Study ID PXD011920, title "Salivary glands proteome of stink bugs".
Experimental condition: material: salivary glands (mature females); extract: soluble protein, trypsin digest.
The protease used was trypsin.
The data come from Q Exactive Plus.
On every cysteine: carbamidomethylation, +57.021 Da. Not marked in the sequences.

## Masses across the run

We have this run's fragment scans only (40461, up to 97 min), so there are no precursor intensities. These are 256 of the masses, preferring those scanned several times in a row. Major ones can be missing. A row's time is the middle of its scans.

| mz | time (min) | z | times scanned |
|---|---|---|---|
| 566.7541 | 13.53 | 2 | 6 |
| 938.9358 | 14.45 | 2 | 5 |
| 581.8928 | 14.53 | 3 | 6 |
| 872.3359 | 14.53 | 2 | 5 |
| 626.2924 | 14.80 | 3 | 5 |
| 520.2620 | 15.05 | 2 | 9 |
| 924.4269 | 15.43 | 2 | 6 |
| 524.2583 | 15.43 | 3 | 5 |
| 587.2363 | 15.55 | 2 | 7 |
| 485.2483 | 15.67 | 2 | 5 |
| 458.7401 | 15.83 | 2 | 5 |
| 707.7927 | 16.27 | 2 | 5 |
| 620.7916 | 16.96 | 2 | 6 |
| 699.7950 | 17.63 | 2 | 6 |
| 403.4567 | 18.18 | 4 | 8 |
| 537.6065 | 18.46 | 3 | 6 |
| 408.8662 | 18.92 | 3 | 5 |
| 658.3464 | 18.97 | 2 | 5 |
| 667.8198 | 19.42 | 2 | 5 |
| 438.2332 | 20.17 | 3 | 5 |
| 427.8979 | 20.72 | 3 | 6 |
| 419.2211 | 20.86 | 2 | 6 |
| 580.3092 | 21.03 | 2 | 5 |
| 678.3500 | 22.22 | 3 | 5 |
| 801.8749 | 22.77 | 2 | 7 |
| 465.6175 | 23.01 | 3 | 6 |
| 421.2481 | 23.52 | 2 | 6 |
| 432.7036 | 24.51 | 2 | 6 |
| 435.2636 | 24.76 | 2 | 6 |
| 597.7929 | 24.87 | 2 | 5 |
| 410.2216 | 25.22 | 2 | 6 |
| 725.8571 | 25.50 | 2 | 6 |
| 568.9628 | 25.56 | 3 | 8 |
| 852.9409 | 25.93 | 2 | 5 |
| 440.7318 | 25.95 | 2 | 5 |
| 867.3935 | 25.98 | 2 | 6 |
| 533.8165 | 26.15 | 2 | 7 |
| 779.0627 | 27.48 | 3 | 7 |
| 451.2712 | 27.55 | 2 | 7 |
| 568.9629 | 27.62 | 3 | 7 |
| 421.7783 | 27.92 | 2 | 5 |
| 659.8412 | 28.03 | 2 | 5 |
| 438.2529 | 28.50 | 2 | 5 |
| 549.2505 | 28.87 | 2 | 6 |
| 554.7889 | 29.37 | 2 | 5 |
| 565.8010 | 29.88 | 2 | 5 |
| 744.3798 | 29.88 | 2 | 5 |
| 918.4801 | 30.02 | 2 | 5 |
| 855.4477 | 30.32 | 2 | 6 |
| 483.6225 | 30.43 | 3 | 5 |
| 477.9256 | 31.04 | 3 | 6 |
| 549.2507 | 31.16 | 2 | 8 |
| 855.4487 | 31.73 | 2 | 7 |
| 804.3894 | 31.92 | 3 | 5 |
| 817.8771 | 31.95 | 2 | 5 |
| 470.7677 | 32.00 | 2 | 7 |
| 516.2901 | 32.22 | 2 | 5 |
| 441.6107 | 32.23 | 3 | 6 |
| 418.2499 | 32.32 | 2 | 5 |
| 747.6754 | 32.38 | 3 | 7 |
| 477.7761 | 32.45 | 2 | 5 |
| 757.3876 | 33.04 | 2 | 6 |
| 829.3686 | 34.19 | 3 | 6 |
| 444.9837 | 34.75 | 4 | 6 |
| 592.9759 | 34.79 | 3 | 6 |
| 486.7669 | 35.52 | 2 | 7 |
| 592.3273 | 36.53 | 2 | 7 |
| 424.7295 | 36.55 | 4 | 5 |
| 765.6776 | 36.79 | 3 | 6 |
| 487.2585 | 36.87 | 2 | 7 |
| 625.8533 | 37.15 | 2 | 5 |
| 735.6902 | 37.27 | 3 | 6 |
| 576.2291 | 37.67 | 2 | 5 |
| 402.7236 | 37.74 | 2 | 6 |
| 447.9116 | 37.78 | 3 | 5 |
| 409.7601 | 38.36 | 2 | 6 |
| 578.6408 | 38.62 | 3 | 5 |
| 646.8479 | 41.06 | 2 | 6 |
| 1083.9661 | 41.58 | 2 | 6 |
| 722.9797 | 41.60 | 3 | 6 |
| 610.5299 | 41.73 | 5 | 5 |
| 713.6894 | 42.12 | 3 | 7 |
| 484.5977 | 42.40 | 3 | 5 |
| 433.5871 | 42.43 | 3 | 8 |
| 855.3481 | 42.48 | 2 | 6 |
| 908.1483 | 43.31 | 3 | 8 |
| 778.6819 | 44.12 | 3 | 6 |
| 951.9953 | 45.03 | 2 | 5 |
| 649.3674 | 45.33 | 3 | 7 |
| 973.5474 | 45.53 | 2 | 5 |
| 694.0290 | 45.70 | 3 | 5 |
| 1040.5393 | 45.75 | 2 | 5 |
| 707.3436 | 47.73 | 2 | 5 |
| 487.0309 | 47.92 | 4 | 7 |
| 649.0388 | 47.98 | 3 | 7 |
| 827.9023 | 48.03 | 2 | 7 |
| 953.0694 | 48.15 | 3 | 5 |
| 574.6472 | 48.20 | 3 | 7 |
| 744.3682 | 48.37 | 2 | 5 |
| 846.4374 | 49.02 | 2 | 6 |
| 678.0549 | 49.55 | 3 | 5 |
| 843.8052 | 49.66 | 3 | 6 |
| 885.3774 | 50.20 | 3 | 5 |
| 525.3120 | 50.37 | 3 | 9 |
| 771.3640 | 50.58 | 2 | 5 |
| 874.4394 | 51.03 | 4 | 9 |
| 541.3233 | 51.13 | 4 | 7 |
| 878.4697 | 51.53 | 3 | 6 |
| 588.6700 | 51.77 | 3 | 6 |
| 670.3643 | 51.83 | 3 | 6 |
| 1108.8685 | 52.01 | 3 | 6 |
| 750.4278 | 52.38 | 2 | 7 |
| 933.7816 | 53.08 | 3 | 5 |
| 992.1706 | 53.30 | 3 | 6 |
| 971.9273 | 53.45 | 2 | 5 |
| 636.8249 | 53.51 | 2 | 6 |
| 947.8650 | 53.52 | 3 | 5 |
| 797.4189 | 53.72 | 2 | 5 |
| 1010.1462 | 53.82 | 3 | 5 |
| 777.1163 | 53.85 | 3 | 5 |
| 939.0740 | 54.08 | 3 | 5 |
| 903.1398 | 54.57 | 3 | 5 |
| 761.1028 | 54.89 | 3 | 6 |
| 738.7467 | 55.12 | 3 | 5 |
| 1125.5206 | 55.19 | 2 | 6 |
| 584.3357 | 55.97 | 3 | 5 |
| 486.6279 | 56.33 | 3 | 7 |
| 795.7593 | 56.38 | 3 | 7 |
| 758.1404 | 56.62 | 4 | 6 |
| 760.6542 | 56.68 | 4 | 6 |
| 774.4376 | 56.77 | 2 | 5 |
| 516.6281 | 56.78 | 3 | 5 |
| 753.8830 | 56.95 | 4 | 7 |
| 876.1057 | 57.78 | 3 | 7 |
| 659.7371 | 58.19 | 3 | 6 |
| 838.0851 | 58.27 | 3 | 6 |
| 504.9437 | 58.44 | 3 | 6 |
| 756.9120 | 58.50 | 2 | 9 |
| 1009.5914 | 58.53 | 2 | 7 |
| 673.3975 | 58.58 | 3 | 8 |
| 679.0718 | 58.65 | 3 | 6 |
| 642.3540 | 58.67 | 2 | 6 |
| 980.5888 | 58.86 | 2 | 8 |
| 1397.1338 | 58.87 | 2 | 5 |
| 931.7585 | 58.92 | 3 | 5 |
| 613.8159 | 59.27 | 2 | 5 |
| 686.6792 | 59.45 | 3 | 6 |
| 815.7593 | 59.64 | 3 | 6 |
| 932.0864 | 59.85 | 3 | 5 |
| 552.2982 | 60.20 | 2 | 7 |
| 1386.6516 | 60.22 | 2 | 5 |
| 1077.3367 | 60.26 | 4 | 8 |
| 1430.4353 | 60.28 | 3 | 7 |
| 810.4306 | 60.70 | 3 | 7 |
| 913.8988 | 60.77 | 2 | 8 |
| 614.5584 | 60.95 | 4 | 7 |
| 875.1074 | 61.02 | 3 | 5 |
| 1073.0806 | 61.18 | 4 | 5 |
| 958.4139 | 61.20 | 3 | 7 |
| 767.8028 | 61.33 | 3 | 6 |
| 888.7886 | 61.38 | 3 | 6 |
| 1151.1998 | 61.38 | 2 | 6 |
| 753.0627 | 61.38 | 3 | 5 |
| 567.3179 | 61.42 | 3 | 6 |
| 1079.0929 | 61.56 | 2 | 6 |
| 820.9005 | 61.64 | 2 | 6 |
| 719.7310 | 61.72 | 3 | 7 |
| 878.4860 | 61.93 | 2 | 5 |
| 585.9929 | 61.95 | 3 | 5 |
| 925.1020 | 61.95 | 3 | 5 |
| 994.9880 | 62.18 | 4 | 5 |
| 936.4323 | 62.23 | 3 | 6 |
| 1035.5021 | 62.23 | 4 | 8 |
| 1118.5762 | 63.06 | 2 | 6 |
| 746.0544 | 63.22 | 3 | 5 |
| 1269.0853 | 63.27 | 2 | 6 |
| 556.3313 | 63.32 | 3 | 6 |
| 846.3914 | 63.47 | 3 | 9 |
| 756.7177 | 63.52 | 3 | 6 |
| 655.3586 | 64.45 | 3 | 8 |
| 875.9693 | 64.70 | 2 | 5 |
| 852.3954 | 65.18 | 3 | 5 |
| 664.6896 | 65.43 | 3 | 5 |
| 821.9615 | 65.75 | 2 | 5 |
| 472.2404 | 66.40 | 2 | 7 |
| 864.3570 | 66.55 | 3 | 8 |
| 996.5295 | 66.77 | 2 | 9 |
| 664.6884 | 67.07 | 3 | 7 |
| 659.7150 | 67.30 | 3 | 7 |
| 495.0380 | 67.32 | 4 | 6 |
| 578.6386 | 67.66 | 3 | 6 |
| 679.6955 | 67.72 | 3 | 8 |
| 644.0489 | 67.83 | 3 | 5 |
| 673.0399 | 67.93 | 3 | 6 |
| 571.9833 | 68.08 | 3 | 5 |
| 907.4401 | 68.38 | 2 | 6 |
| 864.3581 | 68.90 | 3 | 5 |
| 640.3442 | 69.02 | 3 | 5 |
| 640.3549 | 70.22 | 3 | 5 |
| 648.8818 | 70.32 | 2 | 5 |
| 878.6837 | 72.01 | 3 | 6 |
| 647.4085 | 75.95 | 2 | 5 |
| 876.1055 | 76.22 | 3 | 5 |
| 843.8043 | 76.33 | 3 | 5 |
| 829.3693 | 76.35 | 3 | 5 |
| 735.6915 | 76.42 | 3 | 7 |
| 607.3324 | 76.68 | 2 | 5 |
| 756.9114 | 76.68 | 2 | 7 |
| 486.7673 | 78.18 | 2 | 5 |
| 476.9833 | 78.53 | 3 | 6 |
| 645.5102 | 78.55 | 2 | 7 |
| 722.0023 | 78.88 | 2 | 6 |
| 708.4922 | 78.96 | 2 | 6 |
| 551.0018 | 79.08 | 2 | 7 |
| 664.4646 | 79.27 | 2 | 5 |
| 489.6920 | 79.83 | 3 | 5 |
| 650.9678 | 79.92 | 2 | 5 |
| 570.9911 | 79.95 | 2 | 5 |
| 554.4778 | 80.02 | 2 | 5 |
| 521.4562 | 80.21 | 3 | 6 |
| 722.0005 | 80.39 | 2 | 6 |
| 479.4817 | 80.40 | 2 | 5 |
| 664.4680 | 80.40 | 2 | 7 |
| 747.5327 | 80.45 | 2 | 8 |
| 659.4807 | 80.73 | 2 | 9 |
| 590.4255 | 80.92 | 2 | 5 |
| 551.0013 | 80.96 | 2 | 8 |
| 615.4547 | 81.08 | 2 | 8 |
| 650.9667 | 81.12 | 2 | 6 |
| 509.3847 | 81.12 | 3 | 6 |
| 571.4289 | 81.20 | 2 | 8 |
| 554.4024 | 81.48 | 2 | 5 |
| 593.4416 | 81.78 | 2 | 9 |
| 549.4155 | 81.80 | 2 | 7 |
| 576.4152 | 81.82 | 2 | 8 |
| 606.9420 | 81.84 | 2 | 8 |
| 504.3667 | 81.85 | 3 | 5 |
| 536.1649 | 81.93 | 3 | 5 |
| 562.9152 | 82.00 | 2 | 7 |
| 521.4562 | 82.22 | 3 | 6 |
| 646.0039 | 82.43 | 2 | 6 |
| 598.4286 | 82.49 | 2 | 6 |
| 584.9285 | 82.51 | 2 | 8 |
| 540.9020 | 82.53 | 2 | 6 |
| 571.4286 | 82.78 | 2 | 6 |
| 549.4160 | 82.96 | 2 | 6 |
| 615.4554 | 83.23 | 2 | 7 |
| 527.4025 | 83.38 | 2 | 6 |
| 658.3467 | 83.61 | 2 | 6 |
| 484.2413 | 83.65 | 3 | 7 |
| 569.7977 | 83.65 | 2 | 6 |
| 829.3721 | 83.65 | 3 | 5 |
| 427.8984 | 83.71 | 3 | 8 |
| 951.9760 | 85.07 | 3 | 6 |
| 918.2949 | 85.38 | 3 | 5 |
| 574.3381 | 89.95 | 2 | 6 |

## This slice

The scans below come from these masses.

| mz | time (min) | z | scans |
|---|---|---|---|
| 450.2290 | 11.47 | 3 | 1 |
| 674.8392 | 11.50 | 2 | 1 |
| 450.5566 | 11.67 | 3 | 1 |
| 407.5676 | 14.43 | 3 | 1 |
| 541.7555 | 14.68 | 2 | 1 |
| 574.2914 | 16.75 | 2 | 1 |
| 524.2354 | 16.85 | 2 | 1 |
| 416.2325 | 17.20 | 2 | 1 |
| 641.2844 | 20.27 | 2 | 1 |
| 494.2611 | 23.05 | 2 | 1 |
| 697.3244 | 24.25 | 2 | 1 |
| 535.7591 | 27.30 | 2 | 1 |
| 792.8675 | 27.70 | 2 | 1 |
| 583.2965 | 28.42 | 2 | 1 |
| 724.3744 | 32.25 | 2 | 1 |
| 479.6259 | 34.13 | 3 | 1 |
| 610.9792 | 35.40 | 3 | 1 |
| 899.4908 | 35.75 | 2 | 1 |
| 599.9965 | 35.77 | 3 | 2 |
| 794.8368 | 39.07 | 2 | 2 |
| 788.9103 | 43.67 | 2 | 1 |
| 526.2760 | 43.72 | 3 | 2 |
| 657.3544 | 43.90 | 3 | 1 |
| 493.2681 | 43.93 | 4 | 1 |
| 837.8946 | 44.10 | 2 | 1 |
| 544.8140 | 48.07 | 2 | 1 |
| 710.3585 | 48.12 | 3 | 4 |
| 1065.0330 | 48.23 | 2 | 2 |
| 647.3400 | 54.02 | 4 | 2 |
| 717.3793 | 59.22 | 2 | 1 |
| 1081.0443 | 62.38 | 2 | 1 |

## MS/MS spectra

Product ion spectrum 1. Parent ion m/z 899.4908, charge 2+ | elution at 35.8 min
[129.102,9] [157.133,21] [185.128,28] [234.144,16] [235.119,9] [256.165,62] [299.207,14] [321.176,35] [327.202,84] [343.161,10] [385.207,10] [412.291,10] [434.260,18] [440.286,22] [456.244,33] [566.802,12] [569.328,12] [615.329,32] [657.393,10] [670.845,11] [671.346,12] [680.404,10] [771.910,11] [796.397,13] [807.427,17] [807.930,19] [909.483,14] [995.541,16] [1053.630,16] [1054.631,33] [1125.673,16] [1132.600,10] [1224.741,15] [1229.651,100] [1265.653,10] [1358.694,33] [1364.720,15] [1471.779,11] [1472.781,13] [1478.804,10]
Top candidate: AIAAIEPHSEVFVISSK (very strong)
Marked peaks: [(234.144, "y2+"), (321.176, "y3+"), (434.260, "y4+"), (995.541, "y9+"), (1132.600, "y10+"), (566.802, "y10++"), (1229.651, "y11+"), (615.329, "y11++"), (1358.694, "y12+"), (1471.779, "y13+"), (771.910, "y14++"), (807.427, "y15++"), (185.128, "b2+"), (256.165, "b3+"), (327.202, "b4+"), (440.286, "b5+"), (569.328, "b6+"), (1265.653, "b12+"), (1364.720, "b13+"), (129.102, "y1-H2O+"), (670.845, "y12-H2O++"), (157.133, "a2+"), (299.207, "a4+"), (412.291, "a5+"), (235.119, "int PH"), (385.207, "int AAIE"), (671.346, "y12-H2O++ isotope"), (807.930, "y15++ isotope"), (1472.781, "y13+ isotope")]

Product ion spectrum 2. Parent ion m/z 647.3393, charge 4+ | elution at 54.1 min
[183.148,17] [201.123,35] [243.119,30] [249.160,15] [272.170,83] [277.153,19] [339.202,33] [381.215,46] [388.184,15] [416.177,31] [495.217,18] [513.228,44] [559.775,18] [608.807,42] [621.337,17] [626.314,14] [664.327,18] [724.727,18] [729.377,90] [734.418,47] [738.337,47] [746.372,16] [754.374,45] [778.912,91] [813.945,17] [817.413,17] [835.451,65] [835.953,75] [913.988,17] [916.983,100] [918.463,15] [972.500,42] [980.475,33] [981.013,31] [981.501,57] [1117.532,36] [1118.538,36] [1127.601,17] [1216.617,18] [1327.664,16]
Top candidate: VGGDSPIQYLVLQVHYAHIDSFK (very strong)
Marked peaks: [(381.215, "y3+"), (746.372, "y6+"), (817.413, "y7+"), (980.475, "y8+"), (1117.532, "y9+"), (1216.617, "y10+"), (608.807, "y10++"), (729.377, "y12++"), (778.912, "y13++"), (835.451, "y14++"), (916.983, "y15++"), (981.013, "y16++"), (416.177, "b5+"), (513.228, "b6+"), (626.314, "b7+"), (754.374, "b8+"), (277.153, "y2-NH3+"), (664.327, "y11-NH3++"), (972.500, "y16-NH3++"), (495.217, "b6-H2O+"), (388.184, "a5+"), (339.202, "int PIQ"), (835.953, "y14++ isotope"), (1118.538, "y9+ isotope")]

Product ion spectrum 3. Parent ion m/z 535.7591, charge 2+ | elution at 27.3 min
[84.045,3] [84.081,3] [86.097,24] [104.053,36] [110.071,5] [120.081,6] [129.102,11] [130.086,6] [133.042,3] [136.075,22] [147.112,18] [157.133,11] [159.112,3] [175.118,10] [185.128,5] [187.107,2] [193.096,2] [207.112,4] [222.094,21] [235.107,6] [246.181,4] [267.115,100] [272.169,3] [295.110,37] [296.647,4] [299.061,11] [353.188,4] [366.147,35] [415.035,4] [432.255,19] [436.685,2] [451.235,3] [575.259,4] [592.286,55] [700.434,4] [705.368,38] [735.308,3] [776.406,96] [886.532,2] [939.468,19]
Top candidate: MYAICGSIR (very strong)
Marked peaks: [(175.118, "y1+"), (432.255, "y4+"), (592.286, "y5+"), (296.647, "y5++"), (705.368, "y6+"), (353.188, "y6++"), (776.406, "y7+"), (939.468, "y8+"), (295.110, "b2+"), (366.147, "b3+"), (575.259, "y5-NH3+"), (267.115, "a2+"), (157.133, "int AI-CO"), (185.128, "int AI"), (207.112, "int YA-CO"), (235.107, "int YA"), (86.097, "immonium L/I"), (104.053, "immonium M"), (133.042, "immonium C(cam)"), (136.075, "immonium Y")]

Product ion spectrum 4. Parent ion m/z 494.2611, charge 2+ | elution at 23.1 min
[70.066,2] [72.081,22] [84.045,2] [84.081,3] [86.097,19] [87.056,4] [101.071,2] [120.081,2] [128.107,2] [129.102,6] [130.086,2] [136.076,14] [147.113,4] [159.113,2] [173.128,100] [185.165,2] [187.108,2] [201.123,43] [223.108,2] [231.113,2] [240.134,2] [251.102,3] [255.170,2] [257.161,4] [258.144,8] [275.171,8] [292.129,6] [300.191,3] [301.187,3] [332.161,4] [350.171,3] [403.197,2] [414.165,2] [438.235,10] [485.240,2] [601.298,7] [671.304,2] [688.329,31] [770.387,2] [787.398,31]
Top candidate: SLVSYYQK (very strong)
Marked peaks: [(147.113, "y1+"), (275.171, "y2+"), (438.235, "y3+"), (601.298, "y4+"), (688.329, "y5+"), (787.398, "y6+"), (201.123, "b2+"), (300.191, "b3+"), (129.102, "y1-H2O+"), (130.086, "y1-NH3+"), (257.161, "y2-H2O+"), (258.144, "y2-NH3+"), (671.304, "y5-NH3+"), (173.128, "a2+"), (159.113, "int VS-CO"), (187.108, "int VS"), (223.108, "int SY-CO"), (251.102, "int SY"), (292.129, "int YQ"), (332.161, "int VSY-H2O"), (350.171, "int VSY"), (414.165, "int SYY"), (72.081, "immonium V"), (84.045, "immonium Q-NH3"), (84.081, "immonium K-NH3"), (86.097, "immonium L/I"), (101.071, "immonium Q"), (136.076, "immonium Y")]

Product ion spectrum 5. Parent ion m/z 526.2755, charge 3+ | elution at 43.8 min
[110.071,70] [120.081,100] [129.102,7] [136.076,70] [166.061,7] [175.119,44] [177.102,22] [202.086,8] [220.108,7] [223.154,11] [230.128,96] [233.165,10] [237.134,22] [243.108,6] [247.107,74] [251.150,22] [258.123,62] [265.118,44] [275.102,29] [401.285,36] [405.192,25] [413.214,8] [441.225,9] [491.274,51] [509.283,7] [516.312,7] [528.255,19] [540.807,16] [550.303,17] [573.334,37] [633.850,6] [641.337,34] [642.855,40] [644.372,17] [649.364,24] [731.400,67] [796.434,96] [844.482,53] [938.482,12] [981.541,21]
Top candidate: EYGFVHLSAGDLLR (very strong)
Marked peaks: [(175.119, "y1+"), (401.285, "y3+"), (516.312, "y4+"), (573.334, "y5+"), (644.372, "y6+"), (731.400, "y7+"), (844.482, "y8+"), (981.541, "y9+"), (491.274, "y9++"), (540.807, "y10++"), (642.855, "y12++"), (633.850, "y12-H2O++"), (275.102, "b2-H2O+"), (265.118, "a2+"), (223.154, "int HL-CO"), (237.134, "int VH"), (251.150, "int HL"), (441.225, "int GFVH"), (110.071, "immonium H"), (120.081, "immonium F"), (136.076, "immonium Y")]

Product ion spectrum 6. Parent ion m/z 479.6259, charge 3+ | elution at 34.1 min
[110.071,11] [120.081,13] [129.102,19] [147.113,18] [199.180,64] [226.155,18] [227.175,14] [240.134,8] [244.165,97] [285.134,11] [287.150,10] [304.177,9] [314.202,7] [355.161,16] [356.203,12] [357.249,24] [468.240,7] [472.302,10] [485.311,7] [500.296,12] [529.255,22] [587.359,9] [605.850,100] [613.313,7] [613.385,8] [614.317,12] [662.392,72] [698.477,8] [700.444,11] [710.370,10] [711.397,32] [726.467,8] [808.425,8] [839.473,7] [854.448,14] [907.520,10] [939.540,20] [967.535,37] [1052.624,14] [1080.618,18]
Top candidate: ILFRPVPEQLPK (very strong)
Marked peaks: [(147.113, "y1+"), (244.165, "y2+"), (357.249, "y3+"), (485.311, "y4+"), (711.397, "y6+"), (356.203, "y6++"), (907.520, "y8+"), (605.850, "y10++"), (662.392, "y11++"), (227.175, "b2+"), (314.202, "b5++"), (726.467, "b6+"), (1080.618, "b9+"), (129.102, "y1-H2O+"), (226.155, "y2-H2O+"), (199.180, "a2+"), (1052.624, "a9+"), (304.177, "int FR"), (355.161, "int PEQ"), (500.296, "int FRPV"), (120.081, "immonium F")]

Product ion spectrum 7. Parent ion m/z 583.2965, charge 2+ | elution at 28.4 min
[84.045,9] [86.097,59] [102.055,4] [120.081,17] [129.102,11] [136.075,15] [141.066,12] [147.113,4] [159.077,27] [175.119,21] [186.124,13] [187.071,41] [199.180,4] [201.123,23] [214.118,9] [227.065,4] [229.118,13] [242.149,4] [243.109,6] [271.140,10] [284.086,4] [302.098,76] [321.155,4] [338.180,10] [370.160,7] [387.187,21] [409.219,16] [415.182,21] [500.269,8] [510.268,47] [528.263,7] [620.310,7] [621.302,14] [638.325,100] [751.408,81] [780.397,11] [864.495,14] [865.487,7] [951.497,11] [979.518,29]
Top candidate: GEDLLQTAYR (very strong)
Marked peaks: [(175.119, "y1+"), (338.180, "y2+"), (409.219, "y3+"), (510.268, "y4+"), (638.325, "y5+"), (751.408, "y6+"), (864.495, "y7+"), (979.518, "y8+"), (187.071, "b2+"), (302.098, "b3+"), (415.182, "b4+"), (528.263, "b5+"), (321.155, "y2-NH3+"), (620.310, "y5-H2O+"), (621.302, "y5-NH3+"), (284.086, "b3-H2O+"), (159.077, "a2+"), (387.187, "a4+"), (500.269, "a5+"), (201.123, "int DL-CO"), (229.118, "int DL"), (242.149, "int LQ"), (84.045, "immonium E-H2O"), (86.097, "immonium L/I"), (102.055, "immonium E"), (136.075, "immonium Y")]

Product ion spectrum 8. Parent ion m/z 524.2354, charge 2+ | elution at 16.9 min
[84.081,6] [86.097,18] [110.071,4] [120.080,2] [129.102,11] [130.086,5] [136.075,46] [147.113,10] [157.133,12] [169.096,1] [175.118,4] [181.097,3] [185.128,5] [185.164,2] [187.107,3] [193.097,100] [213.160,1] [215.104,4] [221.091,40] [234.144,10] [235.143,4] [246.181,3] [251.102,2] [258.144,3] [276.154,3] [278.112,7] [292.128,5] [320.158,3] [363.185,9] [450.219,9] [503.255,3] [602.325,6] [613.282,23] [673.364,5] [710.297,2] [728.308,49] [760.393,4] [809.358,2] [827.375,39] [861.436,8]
Top candidate: GYVDYSSEK (very strong)
Marked peaks: [(147.113, "y1+"), (276.154, "y2+"), (363.185, "y3+"), (450.219, "y4+"), (613.282, "y5+"), (728.308, "y6+"), (827.375, "y7+"), (221.091, "b2+"), (320.158, "b3+"), (129.102, "y1-H2O+"), (130.086, "y1-NH3+"), (258.144, "y2-H2O+"), (710.297, "y6-H2O+"), (809.358, "y7-H2O+"), (193.097, "a2+"), (187.107, "int VD-CO"), (215.104, "int VD"), (251.102, "int YS"), (84.081, "immonium K-NH3"), (136.075, "immonium Y")]

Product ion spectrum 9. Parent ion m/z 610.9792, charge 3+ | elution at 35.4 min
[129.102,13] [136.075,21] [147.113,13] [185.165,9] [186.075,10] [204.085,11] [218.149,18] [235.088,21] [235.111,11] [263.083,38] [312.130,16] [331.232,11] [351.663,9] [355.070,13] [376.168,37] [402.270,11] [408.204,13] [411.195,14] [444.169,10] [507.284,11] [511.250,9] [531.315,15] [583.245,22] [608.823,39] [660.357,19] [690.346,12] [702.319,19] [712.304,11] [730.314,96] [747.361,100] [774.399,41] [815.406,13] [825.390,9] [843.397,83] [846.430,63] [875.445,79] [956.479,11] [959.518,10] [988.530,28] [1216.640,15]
Top candidate: SSHVGDFIITNEEAIAK (very strong)
Marked peaks: [(147.113, "y1+"), (218.149, "y2+"), (331.232, "y3+"), (402.270, "y4+"), (531.315, "y5+"), (660.357, "y6+"), (774.399, "y7+"), (875.445, "y8+"), (988.530, "y9+"), (312.130, "b3+"), (411.195, "b4+"), (583.245, "b6+"), (730.314, "b7+"), (843.397, "b8+"), (956.479, "b9+"), (129.102, "y1-H2O+"), (712.304, "b7-H2O+"), (825.390, "b8-H2O+"), (702.319, "a7+"), (815.406, "a8+"), (444.169, "int NEEA")]

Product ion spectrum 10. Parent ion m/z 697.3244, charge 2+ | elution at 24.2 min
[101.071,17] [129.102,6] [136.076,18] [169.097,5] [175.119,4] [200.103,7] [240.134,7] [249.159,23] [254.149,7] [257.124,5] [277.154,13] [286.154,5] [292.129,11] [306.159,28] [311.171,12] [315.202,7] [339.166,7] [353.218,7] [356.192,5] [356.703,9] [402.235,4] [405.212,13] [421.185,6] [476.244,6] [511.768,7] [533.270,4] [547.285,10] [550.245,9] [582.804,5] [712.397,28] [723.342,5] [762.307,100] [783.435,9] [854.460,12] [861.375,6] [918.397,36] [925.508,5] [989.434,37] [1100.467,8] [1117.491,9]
Top candidate: LYQAGVPEDDMR (very strong)
Marked peaks: [(175.119, "y1+"), (306.159, "y2+"), (421.185, "y3+"), (762.307, "y6+"), (861.375, "y7+"), (918.397, "y8+"), (989.434, "y9+"), (1117.491, "y10+"), (277.154, "b2+"), (405.212, "b3+"), (476.244, "b4+"), (533.270, "b5+"), (1100.467, "y10-NH3+"), (550.245, "y10-H2O++"), (249.159, "a2+"), (200.103, "int QA"), (254.149, "int GVP"), (257.124, "int QAG"), (292.129, "int YQ"), (356.192, "int QAGV"), (101.071, "immonium Q"), (136.076, "immonium Y")]
Probable co-eluting peptide: LASVPSGGGGAPAAAAAAPAAASPAK, charge 3, m/z 697.04; its peaks: y3+ 315.202, y4+ 402.235, y8+ 712.397, y9+ 783.435, y11+ 925.508

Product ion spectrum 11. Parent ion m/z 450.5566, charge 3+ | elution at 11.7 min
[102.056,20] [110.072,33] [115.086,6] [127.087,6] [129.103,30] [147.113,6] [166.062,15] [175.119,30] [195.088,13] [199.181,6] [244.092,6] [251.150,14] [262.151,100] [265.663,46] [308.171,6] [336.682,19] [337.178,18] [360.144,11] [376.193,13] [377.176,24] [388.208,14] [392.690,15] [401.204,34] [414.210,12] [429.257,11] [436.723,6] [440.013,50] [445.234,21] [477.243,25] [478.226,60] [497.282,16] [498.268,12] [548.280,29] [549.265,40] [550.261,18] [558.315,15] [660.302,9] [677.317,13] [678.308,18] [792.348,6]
Top candidate: IHHGINEATN[Deamidated]SR (very strong)
Marked peaks: [(175.119, "y1+"), (262.151, "y2+"), (377.176, "y3+"), (478.226, "y4+"), (549.265, "y5+"), (678.308, "y6+"), (792.348, "y7+"), (550.261, "y10++"), (251.150, "b2+"), (388.208, "b3+"), (445.234, "b4+"), (558.315, "b5+"), (336.682, "b6++"), (401.204, "b7++"), (436.723, "b8++"), (660.302, "y6-H2O+"), (392.690, "b7-NH3++"), (195.088, "int HG"), (244.092, "int NE"), (308.171, "int HGI"), (102.056, "immonium E"), (110.072, "immonium H")]

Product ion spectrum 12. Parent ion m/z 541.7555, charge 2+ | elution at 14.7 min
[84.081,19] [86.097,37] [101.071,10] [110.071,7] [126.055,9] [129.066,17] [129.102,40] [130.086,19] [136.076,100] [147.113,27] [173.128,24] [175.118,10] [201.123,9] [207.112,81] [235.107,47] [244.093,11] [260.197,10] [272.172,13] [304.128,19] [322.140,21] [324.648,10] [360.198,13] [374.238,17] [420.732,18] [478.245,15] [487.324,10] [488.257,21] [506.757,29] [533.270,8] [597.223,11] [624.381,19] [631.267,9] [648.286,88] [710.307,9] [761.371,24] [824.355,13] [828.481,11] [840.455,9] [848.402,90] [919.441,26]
Top candidate: YASICQANR (very strong)
Marked peaks: [(175.118, "y1+"), (360.198, "y3+"), (488.257, "y4+"), (648.286, "y5+"), (324.648, "y5++"), (761.371, "y6+"), (848.402, "y7+"), (919.441, "y8+"), (235.107, "b2+"), (322.140, "b3+"), (304.128, "b3-H2O+"), (207.112, "a2+"), (173.128, "int SI-CO"), (201.123, "int SI"), (86.097, "immonium L/I"), (101.071, "immonium Q"), (136.076, "immonium Y")]
Probable co-eluting peptide: AGDSEHINLK, charge 2, m/z 542.28; its peaks: b2+ 129.066, y1+ 147.113, b3+ 244.093, y2+ 260.197, y3+ 374.238, y4+ 487.324, b6+ 597.223, y5+ 624.381, b7+ 710.307, b8+ 824.355, y7+ 840.455

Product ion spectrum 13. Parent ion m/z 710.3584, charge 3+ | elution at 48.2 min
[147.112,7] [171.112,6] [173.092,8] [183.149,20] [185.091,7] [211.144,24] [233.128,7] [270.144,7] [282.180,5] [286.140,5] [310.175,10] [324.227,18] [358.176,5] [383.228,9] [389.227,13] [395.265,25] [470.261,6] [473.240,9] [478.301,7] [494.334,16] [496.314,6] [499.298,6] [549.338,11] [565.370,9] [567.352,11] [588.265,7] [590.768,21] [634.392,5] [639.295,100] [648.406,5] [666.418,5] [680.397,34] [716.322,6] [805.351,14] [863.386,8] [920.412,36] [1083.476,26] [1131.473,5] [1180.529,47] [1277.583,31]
Top candidate: TAPIIAVADPPYGFQDYYK (very strong)
Marked peaks: [(147.112, "y1+"), (310.175, "y2+"), (473.240, "y3+"), (588.265, "y4+"), (716.322, "y5+"), (863.386, "y6+"), (920.412, "y7+"), (1083.476, "y8+"), (1180.529, "y9+"), (590.768, "y9++"), (1277.583, "y10+"), (639.295, "y10++"), (173.092, "b2+"), (270.144, "b3+"), (383.228, "b4+"), (496.314, "b5+"), (567.352, "b6+"), (666.418, "b7+"), (478.301, "b5-H2O+"), (549.338, "b6-H2O+"), (648.406, "b7-H2O+"), (171.112, "int AV"), (183.149, "int PI-CO"), (211.144, "int PI"), (282.180, "int API"), (286.140, "int VAD"), (324.227, "int PII"), (358.176, "int PPY"), (395.265, "int APII"), (494.334, "int PIIAV"), (565.370, "int PIIAVA")]

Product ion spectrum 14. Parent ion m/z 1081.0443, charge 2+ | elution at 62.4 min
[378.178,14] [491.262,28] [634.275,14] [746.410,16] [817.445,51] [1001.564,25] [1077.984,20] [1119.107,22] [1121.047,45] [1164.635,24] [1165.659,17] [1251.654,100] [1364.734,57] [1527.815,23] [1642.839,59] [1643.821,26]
Top candidate: YGGAGLDYLSYAIALEEISR (strong)
Marked peaks: [(746.410, "y6+"), (817.445, "y7+"), (1001.564, "y9+"), (1164.635, "y10+"), (1251.654, "y11+"), (1364.734, "y12+"), (1527.815, "y13+"), (1642.839, "y14+"), (634.275, "b7+")]

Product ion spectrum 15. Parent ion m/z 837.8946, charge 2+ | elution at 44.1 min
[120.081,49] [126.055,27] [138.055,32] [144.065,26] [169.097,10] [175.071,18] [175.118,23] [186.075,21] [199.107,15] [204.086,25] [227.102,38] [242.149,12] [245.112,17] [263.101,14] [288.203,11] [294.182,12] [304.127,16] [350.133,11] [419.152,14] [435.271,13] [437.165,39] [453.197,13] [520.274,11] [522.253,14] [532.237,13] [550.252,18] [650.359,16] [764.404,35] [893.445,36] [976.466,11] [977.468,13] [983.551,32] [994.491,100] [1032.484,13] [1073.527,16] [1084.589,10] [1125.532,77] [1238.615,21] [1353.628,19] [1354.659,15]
Top candidate: SSFDLMTENSQFLR (very strong)
Marked peaks: [(175.118, "y1+"), (288.203, "y2+"), (435.271, "y3+"), (650.359, "y5+"), (764.404, "y6+"), (893.445, "y7+"), (994.491, "y8+"), (1125.532, "y9+"), (1238.615, "y10+"), (175.071, "b2+"), (437.165, "b4+"), (550.252, "b5+"), (977.468, "y8-NH3+"), (304.127, "b3-H2O+"), (419.152, "b4-H2O+"), (532.237, "b5-H2O+"), (522.253, "a5+"), (263.101, "int FD"), (350.133, "int SFD"), (120.081, "immonium F")]

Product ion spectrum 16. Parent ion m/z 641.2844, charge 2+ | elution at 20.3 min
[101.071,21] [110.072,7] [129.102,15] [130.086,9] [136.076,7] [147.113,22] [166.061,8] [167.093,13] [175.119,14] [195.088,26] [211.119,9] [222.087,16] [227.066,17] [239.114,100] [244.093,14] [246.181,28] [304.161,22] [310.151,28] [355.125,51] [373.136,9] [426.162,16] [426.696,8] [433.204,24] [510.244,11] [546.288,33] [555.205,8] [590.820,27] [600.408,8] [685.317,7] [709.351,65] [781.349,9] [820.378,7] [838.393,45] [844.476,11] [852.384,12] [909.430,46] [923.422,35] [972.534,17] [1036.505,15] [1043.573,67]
Top candidate: EDQAEYLEER (very strong)
Marked peaks: [(175.119, "y1+"), (304.161, "y2+"), (433.204, "y3+"), (546.288, "y4+"), (709.351, "y5+"), (838.393, "y6+"), (909.430, "y7+"), (373.136, "b3+"), (820.378, "y6-H2O+"), (510.244, "y8-H2O++"), (227.066, "b2-H2O+"), (355.125, "b3-H2O+"), (426.162, "b4-H2O+"), (555.205, "b5-H2O+"), (244.093, "int DQ"), (101.071, "immonium Q"), (136.076, "immonium Y")]

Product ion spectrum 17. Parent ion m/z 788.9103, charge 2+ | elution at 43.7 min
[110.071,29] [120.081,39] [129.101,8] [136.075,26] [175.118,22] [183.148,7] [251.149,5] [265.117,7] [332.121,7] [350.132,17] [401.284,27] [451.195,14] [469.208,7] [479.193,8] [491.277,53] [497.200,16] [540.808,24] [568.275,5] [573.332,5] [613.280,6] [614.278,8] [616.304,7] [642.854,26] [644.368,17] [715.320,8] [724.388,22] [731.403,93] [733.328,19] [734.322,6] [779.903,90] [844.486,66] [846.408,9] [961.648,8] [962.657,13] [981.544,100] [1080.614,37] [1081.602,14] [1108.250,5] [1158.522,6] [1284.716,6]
The same neutral mass as scan 5, at another charge and at about the same time. Recurring here: that scan's y5+, y6+, y7+, y8+, y9+, y9++, y10++ and y12++.
Top candidate: EYGFVHLSAGDLLR (very strong)
Marked peaks: [(175.118, "y1+"), (401.284, "y3+"), (573.332, "y5+"), (644.368, "y6+"), (731.403, "y7+"), (844.486, "y8+"), (981.544, "y9+"), (491.277, "y9++"), (1080.614, "y10+"), (540.808, "y10++"), (1284.716, "y12+"), (642.854, "y12++"), (724.388, "y13++"), (350.132, "b3+"), (497.200, "b4+"), (733.328, "b6+"), (846.408, "b7+"), (332.121, "b3-H2O+"), (479.193, "b4-H2O+"), (715.320, "b6-H2O+"), (1158.522, "b11-H2O+"), (265.117, "a2+"), (469.208, "a4+"), (779.903, "prec-H2O++"), (251.149, "int HL"), (110.071, "immonium H"), (120.081, "immonium F"), (136.075, "immonium Y")]

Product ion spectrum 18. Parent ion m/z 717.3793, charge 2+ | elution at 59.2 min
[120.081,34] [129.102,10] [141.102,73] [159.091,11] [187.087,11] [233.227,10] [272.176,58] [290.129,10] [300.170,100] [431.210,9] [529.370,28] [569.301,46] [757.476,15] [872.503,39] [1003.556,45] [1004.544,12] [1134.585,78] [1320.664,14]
Top candidate: IWMMDIDGLLVK (very strong)
Marked peaks: [(529.370, "y5+"), (757.476, "y7+"), (872.503, "y8+"), (1003.556, "y9+"), (1134.585, "y10+"), (1320.664, "y11+"), (300.170, "b2+"), (431.210, "b3+"), (129.102, "y1-H2O+"), (272.176, "a2+"), (159.091, "immonium W")]

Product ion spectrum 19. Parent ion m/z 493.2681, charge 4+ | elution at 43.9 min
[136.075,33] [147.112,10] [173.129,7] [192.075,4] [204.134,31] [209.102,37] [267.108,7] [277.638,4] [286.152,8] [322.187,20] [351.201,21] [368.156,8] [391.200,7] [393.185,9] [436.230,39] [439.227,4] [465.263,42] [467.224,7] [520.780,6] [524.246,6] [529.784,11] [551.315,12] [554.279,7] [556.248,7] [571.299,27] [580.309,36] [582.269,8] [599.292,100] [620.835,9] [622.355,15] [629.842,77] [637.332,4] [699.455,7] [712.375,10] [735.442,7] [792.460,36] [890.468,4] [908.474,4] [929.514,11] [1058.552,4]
Top candidate: AHINYIVTEHGIASLFGK (very strong)
Marked peaks: [(147.112, "y1+"), (204.134, "y2+"), (351.201, "y3+"), (551.315, "y5+"), (622.355, "y6+"), (735.442, "y7+"), (792.460, "y8+"), (929.514, "y9+"), (465.263, "y9++"), (1058.552, "y10+"), (529.784, "y10++"), (580.309, "y11++"), (629.842, "y12++"), (209.102, "b2+"), (322.187, "b3+"), (436.230, "b4+"), (599.292, "b5+"), (712.375, "b6+"), (520.780, "y10-H2O++"), (571.299, "y11-H2O++"), (620.835, "y12-H2O++"), (582.269, "b5-NH3+"), (267.108, "int EH"), (368.156, "int TEH"), (391.200, "int INY"), (467.224, "int VTEH"), (136.075, "immonium Y")]

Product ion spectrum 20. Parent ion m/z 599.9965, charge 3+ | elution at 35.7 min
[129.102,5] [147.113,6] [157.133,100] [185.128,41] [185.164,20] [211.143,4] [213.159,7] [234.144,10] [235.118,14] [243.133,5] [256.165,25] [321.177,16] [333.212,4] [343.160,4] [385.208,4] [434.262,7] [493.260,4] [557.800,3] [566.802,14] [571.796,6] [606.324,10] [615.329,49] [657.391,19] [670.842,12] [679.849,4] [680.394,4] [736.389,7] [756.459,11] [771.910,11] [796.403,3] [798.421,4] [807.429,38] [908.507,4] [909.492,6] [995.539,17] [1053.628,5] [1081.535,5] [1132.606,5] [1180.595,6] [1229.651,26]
Same neutral mass as scan 1, in a different charge state and at about the same time. Recurring here: that scan's y4+, y9+, y10+, y10++, y11+, y11++, y14++ and y15++.
Top candidate: AIAAIEPHSEVFVISSK (very strong)
Marked peaks: [(147.113, "y1+"), (234.144, "y2+"), (321.177, "y3+"), (434.262, "y4+"), (680.394, "y6+"), (908.507, "y8+"), (995.539, "y9+"), (1132.606, "y10+"), (566.802, "y10++"), (1229.651, "y11+"), (615.329, "y11++"), (679.849, "y12++"), (736.389, "y13++"), (771.910, "y14++"), (807.429, "y15++"), (185.128, "b2+"), (256.165, "b3+"), (129.102, "y1-H2O+"), (557.800, "y10-H2O++"), (606.324, "y11-H2O++"), (670.842, "y12-H2O++"), (798.421, "y15-H2O++"), (157.133, "a2+"), (185.164, "int VI-CO"), (213.159, "int VI"), (235.118, "int PH"), (243.133, "int IE"), (385.208, "int AAIE")]

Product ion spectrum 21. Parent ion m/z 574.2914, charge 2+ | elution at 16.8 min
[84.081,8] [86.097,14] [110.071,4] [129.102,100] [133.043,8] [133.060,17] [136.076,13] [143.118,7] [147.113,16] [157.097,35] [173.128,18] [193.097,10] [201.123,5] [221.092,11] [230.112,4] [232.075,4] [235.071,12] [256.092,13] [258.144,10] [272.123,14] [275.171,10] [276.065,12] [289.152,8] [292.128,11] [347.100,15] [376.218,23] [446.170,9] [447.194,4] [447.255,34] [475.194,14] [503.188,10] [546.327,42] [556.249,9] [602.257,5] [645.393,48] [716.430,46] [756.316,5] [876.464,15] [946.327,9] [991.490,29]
Top candidate: GVDCAVVATQK (very strong)
Marked peaks: [(147.113, "y1+"), (275.171, "y2+"), (376.218, "y3+"), (447.255, "y4+"), (546.327, "y5+"), (645.393, "y6+"), (716.430, "y7+"), (876.464, "y8+"), (991.490, "y9+"), (157.097, "b2+"), (272.123, "b3+"), (503.188, "b5+"), (602.257, "b6+"), (258.144, "y2-NH3+"), (129.102, "a2+"), (475.194, "a5+"), (230.112, "int TQ"), (232.075, "int CA"), (276.065, "int DC"), (347.100, "int DCA"), (446.170, "int VDCA"), (84.081, "immonium K-NH3"), (133.043, "immonium C(cam)")]

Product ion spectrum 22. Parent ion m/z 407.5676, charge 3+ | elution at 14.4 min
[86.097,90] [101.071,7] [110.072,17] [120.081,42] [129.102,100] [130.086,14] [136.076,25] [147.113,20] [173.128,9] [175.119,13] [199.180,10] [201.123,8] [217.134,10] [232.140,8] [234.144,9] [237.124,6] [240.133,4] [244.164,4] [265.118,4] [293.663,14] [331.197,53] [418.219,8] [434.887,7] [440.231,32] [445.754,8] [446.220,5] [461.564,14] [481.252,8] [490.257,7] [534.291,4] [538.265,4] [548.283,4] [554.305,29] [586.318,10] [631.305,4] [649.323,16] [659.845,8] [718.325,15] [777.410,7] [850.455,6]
Top candidate: LKEYLKDPSK (weak); or IKEYLKDPSK (weak); or IKEYIKDPSK (very weak)
These differ only by I and L, which have the same mass.
Marked peaks (first sequence): [(147.113, "y1+"), (234.144, "y2+"), (331.197, "y3+"), (446.220, "y4+"), (490.257, "y8++"), (554.305, "y9++"), (534.291, "b4+"), (445.754, "b7++"), (129.102, "y1-H2O+"), (130.086, "y1-NH3+"), (481.252, "y8-H2O++"), (86.097, "immonium L/I"), (136.076, "immonium Y")]

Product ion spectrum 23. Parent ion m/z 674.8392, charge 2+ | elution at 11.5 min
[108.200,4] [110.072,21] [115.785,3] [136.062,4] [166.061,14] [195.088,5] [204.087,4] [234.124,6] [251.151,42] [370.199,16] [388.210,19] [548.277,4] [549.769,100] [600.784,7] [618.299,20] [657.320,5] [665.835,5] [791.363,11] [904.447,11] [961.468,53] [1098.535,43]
Relative to scan 11, this peptide measures about 0.98 Da lighter. Recurring here: scan 11's b2+ and b3+. Shifted by that mass, divided by the ion's charge: that scan's y5+ to 548.277, y7+ to 791.363, y10++ to 549.769.
Top candidate: IHHGINEATNSR (very strong)
Marked peaks: [(548.277, "y5+"), (791.363, "y7+"), (904.447, "y8+"), (961.468, "y9+"), (1098.535, "y10+"), (549.769, "y10++"), (618.299, "y11++"), (251.151, "b2+"), (388.210, "b3+"), (370.199, "b3-H2O+"), (665.835, "prec-H2O++"), (195.088, "int HG"), (110.072, "immonium H")]

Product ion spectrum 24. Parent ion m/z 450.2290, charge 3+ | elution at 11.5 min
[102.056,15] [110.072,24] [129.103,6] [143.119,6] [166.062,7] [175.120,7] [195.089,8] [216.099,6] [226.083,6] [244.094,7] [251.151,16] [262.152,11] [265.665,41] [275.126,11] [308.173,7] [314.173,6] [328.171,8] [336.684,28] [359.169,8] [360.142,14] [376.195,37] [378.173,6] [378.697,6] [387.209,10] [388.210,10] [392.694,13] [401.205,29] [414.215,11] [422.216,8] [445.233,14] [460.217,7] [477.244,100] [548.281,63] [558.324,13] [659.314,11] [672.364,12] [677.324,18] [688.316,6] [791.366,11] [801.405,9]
Same neutral mass as scan 23, in a different charge state and at about the same time. Recurring here: scan 23's b2+, b3+, y5+ and y7+.
Top candidate: IHHGINEATNSR (very strong)
Marked peaks: [(175.120, "y1+"), (262.152, "y2+"), (376.195, "y3+"), (477.244, "y4+"), (548.281, "y5+"), (677.324, "y6+"), (791.366, "y7+"), (251.151, "b2+"), (388.210, "b3+"), (445.233, "b4+"), (672.364, "b6+"), (336.684, "b6++"), (801.405, "b7+"), (401.205, "b7++"), (359.169, "y3-NH3+"), (460.217, "y4-NH3+"), (659.314, "y6-H2O+"), (328.171, "b6-NH3++"), (392.694, "b7-NH3++"), (195.089, "int HG"), (216.099, "int TN"), (226.083, "int NE-H2O"), (244.094, "int NE"), (275.126, "int HH"), (308.173, "int HGI"), (422.216, "int HGIN"), (102.056, "immonium E"), (110.072, "immonium H")]

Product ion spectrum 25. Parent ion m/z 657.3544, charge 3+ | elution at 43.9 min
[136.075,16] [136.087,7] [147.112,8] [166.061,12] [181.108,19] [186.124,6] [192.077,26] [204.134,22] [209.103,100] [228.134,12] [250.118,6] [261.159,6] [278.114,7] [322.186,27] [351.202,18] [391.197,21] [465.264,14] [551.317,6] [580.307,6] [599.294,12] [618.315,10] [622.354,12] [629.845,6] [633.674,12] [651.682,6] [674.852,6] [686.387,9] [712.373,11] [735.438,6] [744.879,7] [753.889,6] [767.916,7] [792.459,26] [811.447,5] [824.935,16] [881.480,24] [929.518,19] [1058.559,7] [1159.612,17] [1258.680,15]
Same neutral mass as scan 19, in a different charge state and at about the same time. The peaks in common include that scan's y6+, y7+, y8+, y9+, y9++, y10+, y11++ and y12++.
Top candidate: AHINYIVTEHGIASLFGK (very strong)
Marked peaks: [(147.112, "y1+"), (204.134, "y2+"), (351.202, "y3+"), (551.317, "y5+"), (622.354, "y6+"), (735.438, "y7+"), (792.459, "y8+"), (929.518, "y9+"), (465.264, "y9++"), (1058.559, "y10+"), (1159.612, "y11+"), (580.307, "y11++"), (1258.680, "y12+"), (629.845, "y12++"), (686.387, "y13++"), (767.916, "y14++"), (824.935, "y15++"), (881.480, "y16++"), (633.674, "y17+++"), (209.103, "b2+"), (322.186, "b3+"), (599.294, "b5+"), (712.373, "b6+"), (811.447, "b7+"), (618.315, "b11++"), (674.852, "b12++"), (753.889, "b14++"), (186.124, "y2-H2O+"), (744.879, "b14-H2O++"), (181.108, "a2+"), (651.682, "prec-NH3+++"), (228.134, "int IN"), (250.118, "int NY-CO"), (261.159, "int LF"), (278.114, "int NY"), (391.197, "int INY"), (136.075, "immonium Y")]

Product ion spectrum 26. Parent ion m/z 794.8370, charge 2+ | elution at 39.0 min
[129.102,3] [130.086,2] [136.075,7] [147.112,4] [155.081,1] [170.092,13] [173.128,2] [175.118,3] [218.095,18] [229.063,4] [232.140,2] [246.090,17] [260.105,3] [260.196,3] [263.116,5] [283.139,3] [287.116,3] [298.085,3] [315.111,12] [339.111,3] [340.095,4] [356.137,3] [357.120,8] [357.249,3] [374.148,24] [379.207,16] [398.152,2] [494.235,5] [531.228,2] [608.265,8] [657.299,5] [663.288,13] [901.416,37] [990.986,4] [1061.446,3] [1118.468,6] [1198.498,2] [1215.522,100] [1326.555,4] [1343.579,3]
Top candidate: NMQPGCPFYDFGR (very strong)
Marked peaks: [(175.118, "y1+"), (232.140, "y2+"), (379.207, "y3+"), (494.235, "y4+"), (657.299, "y5+"), (901.416, "y7+"), (1061.446, "y8+"), (531.228, "y8++"), (1118.468, "y9+"), (1215.522, "y10+"), (608.265, "y10++"), (1343.579, "y11+"), (246.090, "b2+"), (374.148, "b3+"), (1198.498, "y10-NH3+"), (1326.555, "y11-NH3+"), (663.288, "y11-H2O++"), (229.063, "b2-NH3+"), (356.137, "b3-H2O+"), (357.120, "b3-NH3+"), (218.095, "a2+"), (155.081, "int PG"), (260.105, "int MQ"), (283.139, "int QPG"), (315.111, "int PGC"), (136.075, "immonium Y")]

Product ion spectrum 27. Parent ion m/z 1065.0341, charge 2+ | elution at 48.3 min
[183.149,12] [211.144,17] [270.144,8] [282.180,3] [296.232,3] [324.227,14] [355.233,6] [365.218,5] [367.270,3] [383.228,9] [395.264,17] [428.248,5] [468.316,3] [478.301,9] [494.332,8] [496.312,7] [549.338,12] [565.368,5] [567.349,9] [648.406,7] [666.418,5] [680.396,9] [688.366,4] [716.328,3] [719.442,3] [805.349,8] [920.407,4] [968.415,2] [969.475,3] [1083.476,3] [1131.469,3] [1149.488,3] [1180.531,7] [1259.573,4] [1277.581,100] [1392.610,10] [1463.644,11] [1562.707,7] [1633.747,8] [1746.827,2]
Same neutral mass as scan 13, in a different charge state and at about the same time. The peaks in common include scan 13's b5+, b6+, b7+, y5+, y7+, y8+, y9+ and y10+.
Top candidate: TAPIIAVADPPYGFQDYYK (very strong)
Marked peaks: [(716.328, "y5+"), (920.407, "y7+"), (1083.476, "y8+"), (1180.531, "y9+"), (1277.581, "y10+"), (1392.610, "y11+"), (1463.644, "y12+"), (1562.707, "y13+"), (1633.747, "y14+"), (1746.827, "y15+"), (270.144, "b3+"), (383.228, "b4+"), (496.312, "b5+"), (567.349, "b6+"), (666.418, "b7+"), (1259.573, "y10-H2O+"), (365.218, "b4-H2O+"), (478.301, "b5-H2O+"), (549.338, "b6-H2O+"), (648.406, "b7-H2O+"), (719.442, "b8-H2O+"), (355.233, "a4+"), (468.316, "a5+"), (183.149, "int PI-CO"), (211.144, "int PI"), (282.180, "int API"), (324.227, "int PII"), (395.264, "int APII"), (494.332, "int PIIAV"), (565.368, "int PIIAVA")]

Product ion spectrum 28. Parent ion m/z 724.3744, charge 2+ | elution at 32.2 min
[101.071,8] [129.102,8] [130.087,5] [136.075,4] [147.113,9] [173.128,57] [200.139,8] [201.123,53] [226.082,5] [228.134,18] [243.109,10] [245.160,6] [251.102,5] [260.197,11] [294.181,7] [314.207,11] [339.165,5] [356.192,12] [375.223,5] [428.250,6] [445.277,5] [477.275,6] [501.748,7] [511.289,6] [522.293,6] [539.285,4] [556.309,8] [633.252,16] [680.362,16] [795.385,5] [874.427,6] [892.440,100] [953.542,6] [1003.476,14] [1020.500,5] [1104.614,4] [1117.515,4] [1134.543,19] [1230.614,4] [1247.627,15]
Top candidate: TVLNQPDGTFDIK (very strong)
Marked peaks: [(147.113, "y1+"), (260.197, "y2+"), (375.223, "y3+"), (522.293, "y4+"), (680.362, "y6+"), (795.385, "y7+"), (892.440, "y8+"), (1020.500, "y9+"), (1134.543, "y10+"), (1247.627, "y11+"), (201.123, "b2+"), (314.207, "b3+"), (428.250, "b4+"), (556.309, "b5+"), (129.102, "y1-H2O+"), (130.087, "y1-NH3+"), (874.427, "y8-H2O+"), (1003.476, "y9-NH3+"), (501.748, "y9-H2O++"), (1117.515, "y10-NH3+"), (539.285, "b5-NH3+"), (173.128, "a2+"), (200.139, "int LN-CO"), (228.134, "int LN"), (243.109, "int NQ"), (356.192, "int LNQ"), (633.252, "int PDGTFD"), (101.071, "immonium Q")]

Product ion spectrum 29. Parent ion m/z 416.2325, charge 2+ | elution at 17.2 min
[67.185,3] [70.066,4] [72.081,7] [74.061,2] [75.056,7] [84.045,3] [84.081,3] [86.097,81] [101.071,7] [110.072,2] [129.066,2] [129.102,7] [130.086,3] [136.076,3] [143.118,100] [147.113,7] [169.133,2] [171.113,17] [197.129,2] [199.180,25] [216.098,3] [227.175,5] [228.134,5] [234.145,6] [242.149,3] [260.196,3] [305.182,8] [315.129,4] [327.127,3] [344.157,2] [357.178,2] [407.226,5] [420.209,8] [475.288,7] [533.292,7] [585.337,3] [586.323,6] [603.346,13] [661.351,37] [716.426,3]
Top candidate: GIGAIDASK (very strong)
Marked peaks: [(147.113, "y1+"), (234.145, "y2+"), (305.182, "y3+"), (420.209, "y4+"), (533.292, "y5+"), (661.351, "y7+"), (171.113, "b2+"), (228.134, "b3+"), (129.102, "y1-H2O+"), (130.086, "y1-NH3+"), (586.323, "y6-H2O+"), (143.118, "a2+"), (407.226, "prec-H2O++"), (101.071, "int GA-CO"), (129.066, "int GA"), (242.149, "int IGA"), (357.178, "int GAID"), (84.081, "immonium K-NH3"), (86.097, "immonium L/I")]

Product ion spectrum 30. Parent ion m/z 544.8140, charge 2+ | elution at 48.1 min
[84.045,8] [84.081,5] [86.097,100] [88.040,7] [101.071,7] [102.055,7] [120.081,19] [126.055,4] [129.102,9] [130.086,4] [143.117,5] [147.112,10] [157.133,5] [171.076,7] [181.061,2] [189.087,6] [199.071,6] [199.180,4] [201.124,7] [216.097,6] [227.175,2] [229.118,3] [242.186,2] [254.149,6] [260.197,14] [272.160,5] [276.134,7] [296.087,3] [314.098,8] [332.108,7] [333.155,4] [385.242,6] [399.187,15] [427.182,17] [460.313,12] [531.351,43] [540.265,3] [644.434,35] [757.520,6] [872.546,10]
Top candidate: ESDLLASILK (very strong)
Marked peaks: [(147.112, "y1+"), (260.197, "y2+"), (460.313, "y4+"), (531.351, "y5+"), (644.434, "y6+"), (757.520, "y7+"), (872.546, "y8+"), (332.108, "b3+"), (129.102, "y1-H2O+"), (130.086, "y1-NH3+"), (242.186, "y2-H2O+"), (199.071, "b2-H2O+"), (314.098, "b3-H2O+"), (427.182, "b4-H2O+"), (540.265, "b5-H2O+"), (102.055, "a1+"), (189.087, "a2+"), (199.180, "int LL-CO"), (201.124, "int SI"), (227.175, "int LL"), (229.118, "int DL"), (254.149, "int LAS-H2O"), (272.160, "int LAS"), (385.242, "int LLAS"), (84.045, "immonium E-H2O"), (84.081, "immonium K-NH3"), (86.097, "immonium L/I"), (88.040, "immonium D")]

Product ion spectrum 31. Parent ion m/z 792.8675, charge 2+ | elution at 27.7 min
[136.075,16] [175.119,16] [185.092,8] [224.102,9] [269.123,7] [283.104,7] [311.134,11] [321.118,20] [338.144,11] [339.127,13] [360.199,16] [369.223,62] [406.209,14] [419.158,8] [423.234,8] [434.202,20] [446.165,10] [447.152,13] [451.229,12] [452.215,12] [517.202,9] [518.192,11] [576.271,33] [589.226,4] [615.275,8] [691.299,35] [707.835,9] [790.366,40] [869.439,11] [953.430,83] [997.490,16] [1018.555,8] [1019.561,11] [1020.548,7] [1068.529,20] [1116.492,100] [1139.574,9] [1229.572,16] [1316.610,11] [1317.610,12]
Top candidate: NGPSLYYVDSEGQR (very strong)
Marked peaks: [(175.119, "y1+"), (360.199, "y3+"), (576.271, "y5+"), (691.299, "y6+"), (790.366, "y7+"), (953.430, "y8+"), (1116.492, "y9+"), (1229.572, "y10+"), (1316.610, "y11+"), (269.123, "b3+"), (338.144, "b4-H2O+"), (339.127, "b4-NH3+"), (451.229, "b5-H2O+"), (452.215, "b5-NH3+"), (615.275, "b6-NH3+"), (185.092, "int PS"), (136.075, "immonium Y"), (1317.610, "y11+ isotope")]

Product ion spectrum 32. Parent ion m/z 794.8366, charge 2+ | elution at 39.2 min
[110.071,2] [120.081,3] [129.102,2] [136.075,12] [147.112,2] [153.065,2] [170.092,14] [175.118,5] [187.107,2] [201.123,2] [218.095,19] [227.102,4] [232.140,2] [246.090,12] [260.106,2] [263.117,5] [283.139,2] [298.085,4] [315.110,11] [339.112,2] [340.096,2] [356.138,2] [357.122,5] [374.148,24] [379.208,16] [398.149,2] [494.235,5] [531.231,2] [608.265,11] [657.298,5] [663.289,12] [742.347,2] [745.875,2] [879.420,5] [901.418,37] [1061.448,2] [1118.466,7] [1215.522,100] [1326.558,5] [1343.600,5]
Same precursor as scan 26 and at about the same time. The peaks in common include scan 26's y4+, y5+, y7+, y8+, y8++, y9+, y10+ and y10++.
Top candidate: NMQPGCPFYDFGR (very strong)
Marked peaks: [(175.118, "y1+"), (232.140, "y2+"), (379.208, "y3+"), (494.235, "y4+"), (657.298, "y5+"), (901.418, "y7+"), (1061.448, "y8+"), (531.231, "y8++"), (1118.466, "y9+"), (1215.522, "y10+"), (608.265, "y10++"), (246.090, "b2+"), (374.148, "b3+"), (1326.558, "y11-NH3+"), (663.289, "y11-H2O++"), (356.138, "b3-H2O+"), (357.122, "b3-NH3+"), (218.095, "a2+"), (260.106, "int MQ"), (283.139, "int QPG"), (315.110, "int PGC"), (120.081, "immonium F"), (136.075, "immonium Y")]

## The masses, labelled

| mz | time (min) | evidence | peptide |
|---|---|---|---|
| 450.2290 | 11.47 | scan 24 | IHHGINEATNSR |
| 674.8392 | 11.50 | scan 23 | IHHGINEATNSR |
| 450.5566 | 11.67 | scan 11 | IHHGINEATN[Deamidated]SR |
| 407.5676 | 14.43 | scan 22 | LKEYLKDPSK (I or L uncertain) |
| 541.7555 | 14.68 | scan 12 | YASICQANR |
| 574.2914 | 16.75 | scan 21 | GVDCAVVATQK |
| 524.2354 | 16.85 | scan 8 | GYVDYSSEK |
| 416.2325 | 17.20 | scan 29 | GIGAIDASK |
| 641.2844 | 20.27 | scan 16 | EDQAEYLEER |
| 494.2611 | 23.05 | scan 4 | SLVSYYQK |
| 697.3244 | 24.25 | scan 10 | LYQAGVPEDDMR |
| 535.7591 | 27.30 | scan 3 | MYAICGSIR |
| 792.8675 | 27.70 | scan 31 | NGPSLYYVDSEGQR |
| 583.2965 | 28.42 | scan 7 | GEDLLQTAYR |
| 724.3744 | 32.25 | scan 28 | TVLNQPDGTFDIK |
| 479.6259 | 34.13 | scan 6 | ILFRPVPEQLPK |
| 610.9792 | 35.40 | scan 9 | SSHVGDFIITNEEAIAK |
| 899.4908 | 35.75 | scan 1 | AIAAIEPHSEVFVISSK |
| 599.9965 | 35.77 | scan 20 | AIAAIEPHSEVFVISSK |
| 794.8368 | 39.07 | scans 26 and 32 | NMQPGCPFYDFGR |
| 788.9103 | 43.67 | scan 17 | EYGFVHLSAGDLLR |
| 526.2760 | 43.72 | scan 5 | EYGFVHLSAGDLLR |
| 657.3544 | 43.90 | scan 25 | AHINYIVTEHGIASLFGK |
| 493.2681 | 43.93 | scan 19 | AHINYIVTEHGIASLFGK |
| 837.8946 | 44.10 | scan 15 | SSFDLMTENSQFLR |
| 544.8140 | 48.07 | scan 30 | ESDLLASILK |
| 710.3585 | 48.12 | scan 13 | TAPIIAVADPPYGFQDYYK |
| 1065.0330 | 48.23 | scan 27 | TAPIIAVADPPYGFQDYYK |
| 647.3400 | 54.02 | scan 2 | VGGDSPIQYLVLQVHYAHIDSFK |
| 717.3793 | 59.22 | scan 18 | IWMMDIDGLLVK |
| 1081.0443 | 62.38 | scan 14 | YGGAGLDYLSYAIALEEISR |